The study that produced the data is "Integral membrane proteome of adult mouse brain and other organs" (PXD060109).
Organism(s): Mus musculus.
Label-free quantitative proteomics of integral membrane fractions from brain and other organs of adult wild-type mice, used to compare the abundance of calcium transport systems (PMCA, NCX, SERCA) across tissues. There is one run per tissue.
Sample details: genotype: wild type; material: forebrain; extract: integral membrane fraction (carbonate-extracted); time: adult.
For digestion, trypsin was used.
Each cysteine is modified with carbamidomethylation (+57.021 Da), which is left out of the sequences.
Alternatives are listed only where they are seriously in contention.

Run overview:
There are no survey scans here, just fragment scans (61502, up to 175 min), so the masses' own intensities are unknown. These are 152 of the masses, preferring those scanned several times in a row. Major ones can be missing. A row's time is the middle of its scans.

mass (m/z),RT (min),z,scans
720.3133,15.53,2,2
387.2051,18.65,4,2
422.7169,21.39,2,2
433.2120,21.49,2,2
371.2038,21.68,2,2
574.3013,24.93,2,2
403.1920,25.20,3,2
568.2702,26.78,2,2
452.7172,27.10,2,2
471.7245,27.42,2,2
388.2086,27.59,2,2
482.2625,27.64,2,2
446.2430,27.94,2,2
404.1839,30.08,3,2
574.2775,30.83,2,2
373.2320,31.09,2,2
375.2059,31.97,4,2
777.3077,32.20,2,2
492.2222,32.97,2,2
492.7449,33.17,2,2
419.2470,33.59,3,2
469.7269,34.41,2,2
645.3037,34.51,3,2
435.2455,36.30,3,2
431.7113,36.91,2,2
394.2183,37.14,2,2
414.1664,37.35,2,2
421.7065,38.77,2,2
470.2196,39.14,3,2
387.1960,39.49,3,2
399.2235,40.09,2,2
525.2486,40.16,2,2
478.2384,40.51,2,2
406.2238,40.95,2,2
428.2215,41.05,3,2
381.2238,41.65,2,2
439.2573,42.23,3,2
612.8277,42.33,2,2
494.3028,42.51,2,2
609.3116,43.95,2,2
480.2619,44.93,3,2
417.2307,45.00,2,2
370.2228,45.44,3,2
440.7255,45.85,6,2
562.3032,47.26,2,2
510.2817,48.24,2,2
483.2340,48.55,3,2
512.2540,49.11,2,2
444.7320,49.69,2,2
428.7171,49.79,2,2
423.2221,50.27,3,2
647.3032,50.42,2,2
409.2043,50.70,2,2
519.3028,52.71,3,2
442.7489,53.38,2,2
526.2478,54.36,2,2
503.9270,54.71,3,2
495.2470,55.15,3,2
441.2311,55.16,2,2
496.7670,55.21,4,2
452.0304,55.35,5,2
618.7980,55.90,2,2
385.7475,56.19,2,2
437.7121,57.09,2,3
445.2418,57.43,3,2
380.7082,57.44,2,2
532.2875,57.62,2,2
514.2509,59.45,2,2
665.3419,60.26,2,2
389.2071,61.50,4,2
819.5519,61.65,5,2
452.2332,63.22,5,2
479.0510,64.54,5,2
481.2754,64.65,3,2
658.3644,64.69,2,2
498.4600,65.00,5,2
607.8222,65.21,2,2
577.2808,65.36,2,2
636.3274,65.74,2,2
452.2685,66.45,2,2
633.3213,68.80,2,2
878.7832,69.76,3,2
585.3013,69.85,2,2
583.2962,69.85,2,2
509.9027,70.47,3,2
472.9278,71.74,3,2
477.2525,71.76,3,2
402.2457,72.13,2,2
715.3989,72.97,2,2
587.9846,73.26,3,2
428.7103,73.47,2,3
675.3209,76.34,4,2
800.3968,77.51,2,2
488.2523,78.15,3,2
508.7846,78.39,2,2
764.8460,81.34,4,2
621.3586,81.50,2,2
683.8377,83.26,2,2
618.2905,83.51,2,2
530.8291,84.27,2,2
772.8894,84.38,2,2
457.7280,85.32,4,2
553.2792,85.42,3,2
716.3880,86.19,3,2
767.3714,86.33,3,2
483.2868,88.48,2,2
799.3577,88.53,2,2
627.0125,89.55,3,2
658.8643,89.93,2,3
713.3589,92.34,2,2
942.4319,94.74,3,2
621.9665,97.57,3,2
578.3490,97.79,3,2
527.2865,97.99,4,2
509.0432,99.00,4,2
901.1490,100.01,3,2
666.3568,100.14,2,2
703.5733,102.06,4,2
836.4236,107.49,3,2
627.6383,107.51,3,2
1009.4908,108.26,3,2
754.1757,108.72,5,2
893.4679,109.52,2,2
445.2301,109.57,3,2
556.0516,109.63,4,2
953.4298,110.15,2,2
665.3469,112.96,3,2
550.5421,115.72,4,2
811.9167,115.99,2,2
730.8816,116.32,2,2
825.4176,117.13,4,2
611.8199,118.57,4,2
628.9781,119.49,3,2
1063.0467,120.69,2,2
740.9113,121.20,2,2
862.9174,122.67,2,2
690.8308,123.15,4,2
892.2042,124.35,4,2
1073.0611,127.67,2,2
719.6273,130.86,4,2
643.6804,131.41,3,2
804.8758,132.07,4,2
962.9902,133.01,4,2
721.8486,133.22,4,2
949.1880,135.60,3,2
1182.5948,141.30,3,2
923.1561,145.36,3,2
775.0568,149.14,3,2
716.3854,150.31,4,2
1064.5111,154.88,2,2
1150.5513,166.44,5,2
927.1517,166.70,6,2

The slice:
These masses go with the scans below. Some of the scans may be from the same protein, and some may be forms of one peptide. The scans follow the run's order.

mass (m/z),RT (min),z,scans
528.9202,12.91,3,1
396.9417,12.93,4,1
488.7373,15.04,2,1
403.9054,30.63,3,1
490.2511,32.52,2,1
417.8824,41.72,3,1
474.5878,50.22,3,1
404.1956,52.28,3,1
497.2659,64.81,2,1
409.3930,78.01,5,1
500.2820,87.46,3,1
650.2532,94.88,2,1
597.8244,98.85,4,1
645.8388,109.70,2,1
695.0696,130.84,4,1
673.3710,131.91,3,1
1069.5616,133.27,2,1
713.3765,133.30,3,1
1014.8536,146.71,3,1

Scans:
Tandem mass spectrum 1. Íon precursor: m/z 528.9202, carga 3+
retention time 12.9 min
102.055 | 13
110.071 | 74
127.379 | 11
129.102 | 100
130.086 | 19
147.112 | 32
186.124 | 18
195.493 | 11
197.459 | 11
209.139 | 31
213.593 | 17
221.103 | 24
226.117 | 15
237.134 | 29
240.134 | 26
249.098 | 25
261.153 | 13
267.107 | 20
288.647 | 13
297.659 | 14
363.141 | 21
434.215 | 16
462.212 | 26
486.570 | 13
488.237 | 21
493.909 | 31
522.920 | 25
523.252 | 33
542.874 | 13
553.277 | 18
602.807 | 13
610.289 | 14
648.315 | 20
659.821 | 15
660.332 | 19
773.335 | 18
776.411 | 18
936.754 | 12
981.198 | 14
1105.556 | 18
Suggested sequence: EHNVAEEKDEKEK - near certain, 99%
What each peak is:
- y1-18, 129.10
- immonium H, 110.07
- prec-17^3+, 523.25
- y1, 147.11
- b4-18, 462.21
- b2-18, 249.10
- prec-18^3+, 522.92
- b3-18, 363.14
- y5, 648.32
- b2, 267.11
- y1-17, 130.09
- y6, 776.41
- y9^2+, 553.28
- y9, 1105.56
- y11^2+, 659.82
- y10^2+, 602.81
- a1, 102.06

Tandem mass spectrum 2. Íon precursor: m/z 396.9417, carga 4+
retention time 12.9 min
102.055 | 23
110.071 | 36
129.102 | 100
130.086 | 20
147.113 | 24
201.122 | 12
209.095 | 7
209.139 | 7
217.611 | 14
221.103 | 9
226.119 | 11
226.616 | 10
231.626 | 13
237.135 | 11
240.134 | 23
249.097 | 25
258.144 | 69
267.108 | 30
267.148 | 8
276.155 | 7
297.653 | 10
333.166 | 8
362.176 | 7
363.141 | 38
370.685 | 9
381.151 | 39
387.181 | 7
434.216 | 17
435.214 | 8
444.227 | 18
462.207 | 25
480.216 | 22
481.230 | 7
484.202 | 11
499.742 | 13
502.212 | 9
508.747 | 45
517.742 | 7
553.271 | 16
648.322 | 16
Same neutral mass as scan 1, in a different charge state and at about the same time. The peaks in common include that scan's b2, y1, y5 and y9^2+.
Suggested sequence: EHNVAEEKDEKEK - near certain, 99%
What each peak is:
- y1-18, 129.10
- y2-18, 258.14
- y8-18^2+, 508.75
- b3, 381.15
- b3-18, 363.14
- immonium H, 110.07
- b2, 267.11
- b4-18, 462.21
- b2-18, 249.10
- y1, 147.11
- a1, 102.06
- b4, 480.22
- y1-17, 130.09
- y7-18^2+, 444.23
- y5, 648.32
- y9^2+, 553.27
- internal-EEKD, 502.21
- y4^2+, 267.15
- y2, 276.16

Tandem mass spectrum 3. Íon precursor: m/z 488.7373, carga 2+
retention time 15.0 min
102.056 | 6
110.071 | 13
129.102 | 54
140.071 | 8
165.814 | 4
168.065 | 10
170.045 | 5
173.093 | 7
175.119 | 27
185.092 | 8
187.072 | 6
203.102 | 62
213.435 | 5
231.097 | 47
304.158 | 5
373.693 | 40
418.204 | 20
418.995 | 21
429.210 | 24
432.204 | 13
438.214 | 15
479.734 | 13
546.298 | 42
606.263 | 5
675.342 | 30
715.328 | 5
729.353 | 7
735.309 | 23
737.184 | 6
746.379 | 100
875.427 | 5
Suggested sequence: not identified

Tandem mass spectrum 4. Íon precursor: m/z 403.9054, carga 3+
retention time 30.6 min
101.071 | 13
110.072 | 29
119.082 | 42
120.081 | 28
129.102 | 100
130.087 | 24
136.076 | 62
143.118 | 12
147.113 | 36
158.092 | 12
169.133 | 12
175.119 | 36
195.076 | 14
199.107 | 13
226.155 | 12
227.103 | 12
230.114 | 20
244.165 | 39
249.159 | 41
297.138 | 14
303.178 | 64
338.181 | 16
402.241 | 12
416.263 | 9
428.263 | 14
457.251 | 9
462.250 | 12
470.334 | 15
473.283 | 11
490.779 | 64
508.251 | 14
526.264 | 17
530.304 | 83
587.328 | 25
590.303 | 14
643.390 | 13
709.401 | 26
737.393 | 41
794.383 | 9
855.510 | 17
Suggested sequence: KPEPCKPILK - very likely, 90%
What each peak is:
- y1-18, 129.10
- y1, 147.11
- y1-17, 130.09
- y7, 855.51
- y4, 470.33
- y7^2+, 428.26
- b2, 226.16
Probable second peptide in the scan: TVHTSPGGGLGAR, 3+, precursor 403.88. Ions: y1 175.12, y3 303.18, b3 338.18, y4 416.26, y5 473.28, b5 526.26, y6 530.30, y7 587.33, b9 794.38

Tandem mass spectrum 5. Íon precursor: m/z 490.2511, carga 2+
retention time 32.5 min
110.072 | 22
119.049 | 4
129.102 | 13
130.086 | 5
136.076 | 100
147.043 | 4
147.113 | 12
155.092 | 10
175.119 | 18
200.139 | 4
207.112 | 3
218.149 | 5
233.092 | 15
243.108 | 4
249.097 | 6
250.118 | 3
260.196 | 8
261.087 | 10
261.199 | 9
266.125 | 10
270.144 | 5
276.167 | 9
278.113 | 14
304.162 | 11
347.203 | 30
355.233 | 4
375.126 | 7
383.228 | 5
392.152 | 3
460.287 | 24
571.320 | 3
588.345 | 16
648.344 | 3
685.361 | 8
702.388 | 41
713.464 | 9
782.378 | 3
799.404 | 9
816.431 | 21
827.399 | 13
Suggested sequence: YNNQLATR - near certain, 99%
What each peak is:
- immonium Y, 136.08
- y6, 702.39
- y3, 347.20
- y4, 460.29
- y7, 816.43
- y1, 175.12
- y5, 588.35
- b2, 278.11
- b2-17, 261.09
- y7-17, 799.40
- y2, 276.17
- y6-17, 685.36
- b3-17, 375.13
- internal-NQ, 243.11
- b3, 392.15
- a2, 250.12
- y5-17, 571.32

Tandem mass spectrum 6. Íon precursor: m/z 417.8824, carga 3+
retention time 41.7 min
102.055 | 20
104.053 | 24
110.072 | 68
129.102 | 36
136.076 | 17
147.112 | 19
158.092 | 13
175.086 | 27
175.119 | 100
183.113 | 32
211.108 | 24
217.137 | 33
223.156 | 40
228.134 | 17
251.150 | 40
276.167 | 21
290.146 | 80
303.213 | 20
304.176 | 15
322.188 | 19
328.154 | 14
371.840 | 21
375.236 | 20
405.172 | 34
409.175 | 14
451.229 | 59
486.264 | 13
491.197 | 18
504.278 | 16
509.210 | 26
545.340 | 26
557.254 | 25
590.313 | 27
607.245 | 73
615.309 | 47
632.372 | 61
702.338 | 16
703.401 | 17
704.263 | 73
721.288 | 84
Suggested sequence: no peptide assigned

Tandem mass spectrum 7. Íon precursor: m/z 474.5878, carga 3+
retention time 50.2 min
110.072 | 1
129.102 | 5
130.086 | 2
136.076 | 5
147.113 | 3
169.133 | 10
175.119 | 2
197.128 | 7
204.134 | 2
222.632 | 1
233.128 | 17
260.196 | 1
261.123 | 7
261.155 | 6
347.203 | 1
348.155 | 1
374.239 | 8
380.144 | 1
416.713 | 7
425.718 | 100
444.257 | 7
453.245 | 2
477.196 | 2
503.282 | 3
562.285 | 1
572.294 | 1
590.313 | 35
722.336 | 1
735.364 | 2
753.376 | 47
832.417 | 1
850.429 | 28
Suggested sequence: TTHLPNSNLPATR - very likely, 90%
What each peak is:
- y4, 444.26
- y1, 175.12
- b4, 453.25
- y4^2+, 222.63
- immonium H, 110.07
- y3, 347.20
Probable second peptide in the scan: VPYSELGGK, 2+, precursor 475.25. Ions: y1 147.11, b2 197.13, y2 204.13, y3 261.16, y4 374.24, y5 503.28, y6 590.31, y7 753.38, y8 850.43

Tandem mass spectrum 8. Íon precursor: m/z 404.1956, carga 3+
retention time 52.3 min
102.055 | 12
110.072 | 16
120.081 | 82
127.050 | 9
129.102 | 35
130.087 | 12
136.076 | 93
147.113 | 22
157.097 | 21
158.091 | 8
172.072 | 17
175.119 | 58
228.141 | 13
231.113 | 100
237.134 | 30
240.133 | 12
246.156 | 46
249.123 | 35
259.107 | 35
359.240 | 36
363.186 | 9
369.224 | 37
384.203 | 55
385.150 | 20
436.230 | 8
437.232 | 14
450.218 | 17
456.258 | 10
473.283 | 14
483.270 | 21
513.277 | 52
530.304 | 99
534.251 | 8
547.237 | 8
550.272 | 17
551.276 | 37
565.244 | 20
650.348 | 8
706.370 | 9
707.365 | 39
Suggested sequence: VHFVYDSSEK - near certain, 99%
What each peak is:
- immonium Y, 136.08
- immonium F, 120.08
- b3, 384.20
- y1-18, 129.10
- b2, 237.13
- y1, 147.11
- b4, 483.27
- y5, 565.24
- y4, 450.22
- immonium H, 110.07
- immonium E, 102.06
- y1-17, 130.09
- y3, 363.19
- y5-18, 547.24

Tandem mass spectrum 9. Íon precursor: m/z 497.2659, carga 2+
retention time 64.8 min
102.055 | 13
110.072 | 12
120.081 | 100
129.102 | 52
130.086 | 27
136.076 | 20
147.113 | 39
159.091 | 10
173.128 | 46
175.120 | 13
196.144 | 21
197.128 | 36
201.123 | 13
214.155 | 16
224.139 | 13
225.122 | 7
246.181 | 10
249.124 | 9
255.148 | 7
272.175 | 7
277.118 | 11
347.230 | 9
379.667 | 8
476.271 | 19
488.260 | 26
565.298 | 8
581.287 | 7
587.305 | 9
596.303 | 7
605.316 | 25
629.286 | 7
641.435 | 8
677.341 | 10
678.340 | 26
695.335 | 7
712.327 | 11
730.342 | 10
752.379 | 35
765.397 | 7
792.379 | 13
Suggested sequence: QLFEETVK - near certain, 99%
What each peak is:
- immonium F, 120.08
- y1-18, 129.10
- internal-TV-28, 173.13
- y1, 147.11
- y6, 752.38
- y1-17, 130.09
- prec-18^2+, 488.26
- y5, 605.32
- y4, 476.27
- a2, 214.16
- internal-TV, 201.12
- immonium E, 102.06
- b2-18, 224.14
- internal-FE, 277.12
- y2, 246.18
- b6-18, 730.34
- y3, 347.23
- y5-18, 587.31
- internal-FE-28, 249.12
- b5-18, 629.29
- b2-17, 225.12

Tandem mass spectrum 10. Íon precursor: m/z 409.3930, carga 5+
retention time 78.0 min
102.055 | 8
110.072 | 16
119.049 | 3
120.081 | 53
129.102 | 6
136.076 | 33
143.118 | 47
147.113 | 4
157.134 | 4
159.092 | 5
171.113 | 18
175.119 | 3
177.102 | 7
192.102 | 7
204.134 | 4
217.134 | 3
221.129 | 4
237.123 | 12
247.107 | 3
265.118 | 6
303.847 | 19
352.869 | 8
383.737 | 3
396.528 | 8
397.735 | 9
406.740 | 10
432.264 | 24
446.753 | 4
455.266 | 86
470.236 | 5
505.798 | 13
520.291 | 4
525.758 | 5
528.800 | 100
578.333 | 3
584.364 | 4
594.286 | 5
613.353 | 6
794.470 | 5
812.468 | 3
Suggested sequence: YTYDEAIHSVAWHHEGK - very likely, 90%
What each peak is:
- immonium Y, 136.08
- immonium H, 110.07
- a2, 237.12
- immonium E, 102.06
- y10^3+, 396.53
- y1-18, 129.10
- b2, 265.12
- y4, 470.24
- y10^2+, 594.29
- immonium W, 159.09
- y9^2+, 525.76
- y2, 204.13
- y1, 147.11
- b2-18, 247.11

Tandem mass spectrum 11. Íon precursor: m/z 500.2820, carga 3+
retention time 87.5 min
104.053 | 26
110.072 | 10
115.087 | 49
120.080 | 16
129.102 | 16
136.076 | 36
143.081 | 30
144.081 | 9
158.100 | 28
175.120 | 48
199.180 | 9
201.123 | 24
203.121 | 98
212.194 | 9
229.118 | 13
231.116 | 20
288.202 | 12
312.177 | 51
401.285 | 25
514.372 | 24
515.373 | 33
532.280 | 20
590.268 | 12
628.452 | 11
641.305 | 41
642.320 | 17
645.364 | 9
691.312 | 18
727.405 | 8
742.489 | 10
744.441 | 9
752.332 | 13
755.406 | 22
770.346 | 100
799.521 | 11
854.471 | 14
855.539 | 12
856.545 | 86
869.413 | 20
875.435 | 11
Suggested sequence: RQDELIVLNVSGR - very likely, 90%
What each peak is:
- y1, 175.12
- b6, 755.41
- y5, 532.28
- b5, 642.32
- b7, 854.47
- y6, 645.36
- y7, 744.44
- y7-17, 727.41

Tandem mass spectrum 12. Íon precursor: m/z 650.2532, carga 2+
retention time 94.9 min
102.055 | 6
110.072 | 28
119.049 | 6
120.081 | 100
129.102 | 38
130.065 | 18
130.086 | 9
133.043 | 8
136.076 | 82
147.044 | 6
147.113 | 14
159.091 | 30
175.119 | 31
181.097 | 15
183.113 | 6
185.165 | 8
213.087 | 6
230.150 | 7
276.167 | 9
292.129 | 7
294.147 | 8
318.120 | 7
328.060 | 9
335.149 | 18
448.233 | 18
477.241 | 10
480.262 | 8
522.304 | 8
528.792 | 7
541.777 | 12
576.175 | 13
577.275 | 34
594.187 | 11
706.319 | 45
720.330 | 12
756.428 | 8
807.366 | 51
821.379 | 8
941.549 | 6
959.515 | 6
Suggested sequence: unassigned

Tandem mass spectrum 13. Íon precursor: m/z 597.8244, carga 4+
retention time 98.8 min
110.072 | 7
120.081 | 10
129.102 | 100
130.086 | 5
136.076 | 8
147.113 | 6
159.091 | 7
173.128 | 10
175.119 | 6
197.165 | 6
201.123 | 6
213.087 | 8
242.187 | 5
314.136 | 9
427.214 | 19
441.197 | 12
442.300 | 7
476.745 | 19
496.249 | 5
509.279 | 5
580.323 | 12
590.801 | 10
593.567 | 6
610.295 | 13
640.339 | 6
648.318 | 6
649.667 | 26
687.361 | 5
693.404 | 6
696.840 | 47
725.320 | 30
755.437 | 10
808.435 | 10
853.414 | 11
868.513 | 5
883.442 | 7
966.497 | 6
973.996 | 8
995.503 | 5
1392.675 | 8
Suggested sequence: KLSLPTDLKPDLDVKDNSFSR - near certain, 99%
What each peak is:
- y12^2+, 696.84
- y6, 725.32
- y17^3+, 649.67
- y8^2+, 476.75
- y7^2+, 427.21
- y5, 610.30
- internal-PDLD, 441.20
- y7, 853.41
- b7, 755.44
- y14-18^2+, 808.44
- immonium F, 120.08
- internal-LS-28, 173.13
- y10^2+, 590.80
- internal-PTD, 314.14
- y12, 1392.68
- internal-PD, 213.09
- y17^2+, 974.00
- b4, 442.30
- y11^2+, 648.32
- y1, 175.12
- internal-LS, 201.12
- prec-17^4+, 593.57
- b8, 868.51
- y4, 496.25
- b2, 242.19
- y18^3+, 687.36

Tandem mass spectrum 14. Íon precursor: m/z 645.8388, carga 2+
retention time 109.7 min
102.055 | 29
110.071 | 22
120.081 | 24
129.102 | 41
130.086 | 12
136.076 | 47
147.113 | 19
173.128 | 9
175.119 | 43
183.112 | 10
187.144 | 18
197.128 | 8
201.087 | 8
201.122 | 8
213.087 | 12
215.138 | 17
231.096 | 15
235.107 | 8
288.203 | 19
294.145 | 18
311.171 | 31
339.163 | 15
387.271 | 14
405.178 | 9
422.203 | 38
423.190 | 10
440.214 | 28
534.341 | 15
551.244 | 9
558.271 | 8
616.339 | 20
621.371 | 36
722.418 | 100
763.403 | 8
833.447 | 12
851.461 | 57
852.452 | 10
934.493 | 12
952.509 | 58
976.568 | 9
Suggested sequence: [Gln->pyro-Glu]-QNITETSFVLR - near certain, 99%
What each peak is:
- y6, 722.42
- y8, 952.51
- y7, 851.46
- y1, 175.12
- b4-18, 422.20
- y5, 621.37
- a3, 311.17
- immonium E, 102.06
- b4, 440.21
- immonium F, 120.08
- y2, 288.20
- internal-IT-28, 187.14
- internal-IT, 215.14
- internal-TE, 231.10
- y4, 534.34
- b3, 339.16
- y3, 387.27
- internal-TE-18, 213.09
- y7-18, 833.45
- y8-18, 934.49
- b4-17, 423.19
- b5-18, 551.24
- internal-IT-18, 197.13
- internal-SF, 235.11

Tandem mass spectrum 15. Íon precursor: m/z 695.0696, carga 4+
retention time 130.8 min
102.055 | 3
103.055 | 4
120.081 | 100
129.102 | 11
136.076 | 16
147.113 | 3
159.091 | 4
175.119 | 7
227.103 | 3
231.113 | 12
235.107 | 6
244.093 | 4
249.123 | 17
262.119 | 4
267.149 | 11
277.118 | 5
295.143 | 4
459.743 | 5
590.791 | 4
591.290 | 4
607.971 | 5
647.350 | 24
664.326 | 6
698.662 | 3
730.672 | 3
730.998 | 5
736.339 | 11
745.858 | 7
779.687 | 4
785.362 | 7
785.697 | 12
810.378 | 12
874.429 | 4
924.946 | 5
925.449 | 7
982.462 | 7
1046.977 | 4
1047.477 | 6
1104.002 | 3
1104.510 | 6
Suggested sequence: EFFFNEDTKEYFFDRDPEVFR - near certain, 99%
What each peak is:
- immonium F, 120.08
- y5, 647.35
- a2, 249.12
- immonium Y, 136.08
- y12^2+, 810.38
- y18^3+ iso1, 785.70
- internal-FF-28, 267.15
- y17^3+, 736.34
- y11^2+, 745.86
- y1, 175.12
- y18^3+, 785.36
- y15^2+, 982.46
- y14^2+ iso1, 925.45
- y17^2+ iso1, 1104.51
- y16^2+ iso1, 1047.48
- y10^2+, 664.33
- y14^2+, 924.95
- y7^2+, 459.74
- b2, 277.12
- y9^2+ iso1, 591.29
- internal-FN, 262.12
- y9^2+, 590.79
- y13^2+, 874.43
- y16^2+, 1046.98
- internal-FF, 295.14
- internal-NE, 244.09
- a1, 102.06
- y17^2+, 1104.00
- internal-PE, 227.10

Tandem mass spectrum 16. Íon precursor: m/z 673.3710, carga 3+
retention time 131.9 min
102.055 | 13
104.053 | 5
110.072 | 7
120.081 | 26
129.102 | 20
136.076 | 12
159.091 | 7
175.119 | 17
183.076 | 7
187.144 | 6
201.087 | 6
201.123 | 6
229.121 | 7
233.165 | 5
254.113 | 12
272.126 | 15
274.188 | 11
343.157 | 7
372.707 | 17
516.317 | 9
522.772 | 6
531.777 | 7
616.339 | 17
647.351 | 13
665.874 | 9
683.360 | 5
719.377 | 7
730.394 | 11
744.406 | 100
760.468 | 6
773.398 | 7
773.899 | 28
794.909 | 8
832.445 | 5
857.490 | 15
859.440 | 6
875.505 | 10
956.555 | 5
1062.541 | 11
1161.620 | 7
Suggested sequence: FSKQEVLTEVIPMLEVR - near certain, 99%
What each peak is:
- y6, 744.41
- immonium F, 120.08
- y1, 175.12
- y6^2+, 372.71
- y7, 857.49
- immonium E, 102.06
- y5, 647.35
- y2, 274.19
- b9, 1062.54
- y4, 516.32
- b9^2+, 531.78
- b6, 719.38
- b10, 1161.62
- b9-18^2+, 522.77
- b7, 832.45
- y8, 956.56
- immonium M, 104.05

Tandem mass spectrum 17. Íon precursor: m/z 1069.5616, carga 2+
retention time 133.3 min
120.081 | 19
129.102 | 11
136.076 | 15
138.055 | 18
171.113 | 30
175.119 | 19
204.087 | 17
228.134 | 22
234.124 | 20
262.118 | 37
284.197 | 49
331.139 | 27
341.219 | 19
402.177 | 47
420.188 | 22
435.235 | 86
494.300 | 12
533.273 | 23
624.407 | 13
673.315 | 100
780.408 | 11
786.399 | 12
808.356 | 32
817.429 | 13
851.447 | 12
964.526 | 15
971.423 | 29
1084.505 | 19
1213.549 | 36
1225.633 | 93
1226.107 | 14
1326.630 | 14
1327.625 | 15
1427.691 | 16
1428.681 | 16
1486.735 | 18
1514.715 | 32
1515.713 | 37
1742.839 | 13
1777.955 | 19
Suggested sequence: AVLLNLSTIELYGSNDPYR - near certain, 99%
What each peak is:
- y3, 435.24
- b3, 284.20
- y13 iso1, 1515.71
- y10, 1213.55
- y7, 808.36
- y13, 1514.72
- b2, 171.11
- y8, 971.42
- y9, 1084.51
- y1, 175.12
- internal-LLN, 341.22
- y12, 1427.69
- y11 iso1, 1327.63
- immonium Y, 136.08
- y11, 1326.63
- b6, 624.41
- b5-17, 494.30
Probable second peptide in the scan: NFSAIINPPQACILAIGASEDKLIPADNEK, 3+, precursor 1070.56. Ions: b2 262.12, b4 420.19, b5 533.27, y6 673.32, y7 786.40, y14 1486.74

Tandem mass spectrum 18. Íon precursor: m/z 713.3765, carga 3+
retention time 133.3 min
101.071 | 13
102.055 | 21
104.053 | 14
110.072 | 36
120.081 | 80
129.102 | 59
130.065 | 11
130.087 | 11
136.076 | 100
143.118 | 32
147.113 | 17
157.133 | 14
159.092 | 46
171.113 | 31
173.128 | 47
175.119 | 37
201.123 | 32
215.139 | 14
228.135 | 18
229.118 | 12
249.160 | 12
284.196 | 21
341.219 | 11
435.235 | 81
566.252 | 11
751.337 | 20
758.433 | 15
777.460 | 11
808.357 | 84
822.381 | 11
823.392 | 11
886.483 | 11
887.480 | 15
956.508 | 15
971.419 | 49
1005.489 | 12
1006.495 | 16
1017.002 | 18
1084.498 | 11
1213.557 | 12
The same neutral mass as scan 17, at another charge and at about the same time. Shared peaks include scan 17's b2, b3, y1, y3, y7, y8, y9 and y10.
Suggested sequence: AVLLNLSTIELYGSNDPYR - near certain, 99%
What each peak is:
- immonium Y, 136.08
- y7, 808.36
- y3, 435.24
- y8, 971.42
- internal-LS-28, 173.13
- y1, 175.12
- internal-LS, 201.12
- a2, 143.12
- b2, 171.11
- b3, 284.20
- immonium E, 102.06
- y6, 751.34
- internal-LN, 228.14
- internal-TI, 215.14
- y10, 1213.56
- y9, 1084.50
- internal-LLN, 341.22

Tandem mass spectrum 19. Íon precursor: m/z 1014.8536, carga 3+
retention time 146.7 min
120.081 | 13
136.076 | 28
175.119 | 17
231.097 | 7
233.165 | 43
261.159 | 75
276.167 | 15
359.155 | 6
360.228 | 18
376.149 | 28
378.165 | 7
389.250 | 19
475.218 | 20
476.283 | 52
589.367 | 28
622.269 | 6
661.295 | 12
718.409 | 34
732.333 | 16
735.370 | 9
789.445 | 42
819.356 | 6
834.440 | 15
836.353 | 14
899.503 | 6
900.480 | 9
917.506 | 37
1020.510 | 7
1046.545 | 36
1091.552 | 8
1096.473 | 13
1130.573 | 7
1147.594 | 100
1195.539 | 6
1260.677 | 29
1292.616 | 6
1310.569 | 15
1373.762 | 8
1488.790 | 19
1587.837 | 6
Suggested sequence: FIVPYDVWASNYVDLITEQAEISLTR - near certain, 99%
What each peak is:
- y10, 1147.59
- b2, 261.16
- y4, 476.28
- a2, 233.17
- y7, 789.45
- y8, 917.51
- y9, 1046.55
- y6, 718.41
- y11, 1260.68
- immonium Y, 136.08
- internal-PYD, 376.15
- y5, 589.37
- internal-VPYD, 475.22
- y3, 389.25
- y13, 1488.79
- b3, 360.23
- y1, 175.12
- internal-PYDVWA, 732.33
- y2, 276.17
- b7, 834.44
- immonium F, 120.08
- internal-PYDVW, 661.30
- b6, 735.37
- y8-17, 900.48
- y12, 1373.76
- b9, 1091.55
- y10-17, 1130.57
- b8, 1020.51
- internal-YDV, 378.17
- internal-TE, 231.10
- internal-TEQ, 359.16

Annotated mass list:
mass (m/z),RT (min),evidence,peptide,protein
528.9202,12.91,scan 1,EHNVAEEKDEKEK,Stxbp5
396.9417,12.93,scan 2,EHNVAEEKDEKEK,Stxbp5
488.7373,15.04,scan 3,not assigned,-
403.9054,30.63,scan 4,KPEPCKPILK,Stxbp5
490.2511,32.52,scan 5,YNNQLATR,Itgav
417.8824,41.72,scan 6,not assigned,-
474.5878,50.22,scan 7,TTHLPNSNLPATR,Kcnd3
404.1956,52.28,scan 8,VHFVYDSSEK,Lamp5
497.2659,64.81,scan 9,QLFEETVK,GOLGA7B
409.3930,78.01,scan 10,YTYDEAIHSVAWHHEGK,Stxbp5
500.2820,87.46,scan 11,RQDELIVLNVSGR,Kcnd3
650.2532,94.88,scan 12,not assigned,-
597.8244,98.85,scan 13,KLSLPTDLKPDLDVKDNSFSR,Stxbp5
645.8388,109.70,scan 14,[Gln->pyro-Glu]-QNITETSFVLR,Stxbp5
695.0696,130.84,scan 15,EFFFNEDTKEYFFDRDPEVFR,Kcnd3
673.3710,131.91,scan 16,FSKQEVLTEVIPMLEVR,Stxbp5
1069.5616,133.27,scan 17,AVLLNLSTIELYGSNDPYR,Stxbp5
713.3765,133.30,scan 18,AVLLNLSTIELYGSNDPYR,Stxbp5
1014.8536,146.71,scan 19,FIVPYDVWASNYVDLITEQAEISLTR,Lamp5

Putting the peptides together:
- Scans 1, 2, 4, 10, 13, 14, 16, 17 and 18: 7 peptides of Syntaxin-binding protein 5 (Stxbp5, Q8K400). These scans cover residues 235-251, 289-298, 531-547, 662-680, 758-778, 881-893 and 938-948 of its 1152 residues.
- Scans 7, 11 and 15: 3 peptides of A-type voltage-gated potassium channel KCND3 (Kcnd3, Q9Z0V1). These scans cover residues 37-49, 72-92 and 554-566 of its 655 residues.
- Scans 8 and 19: 2 peptides of Lysosome-associated membrane glycoprotein 5 (Lamp5, Q9D387). These scans cover residues 66-91 and 141-150 of its 280 residues.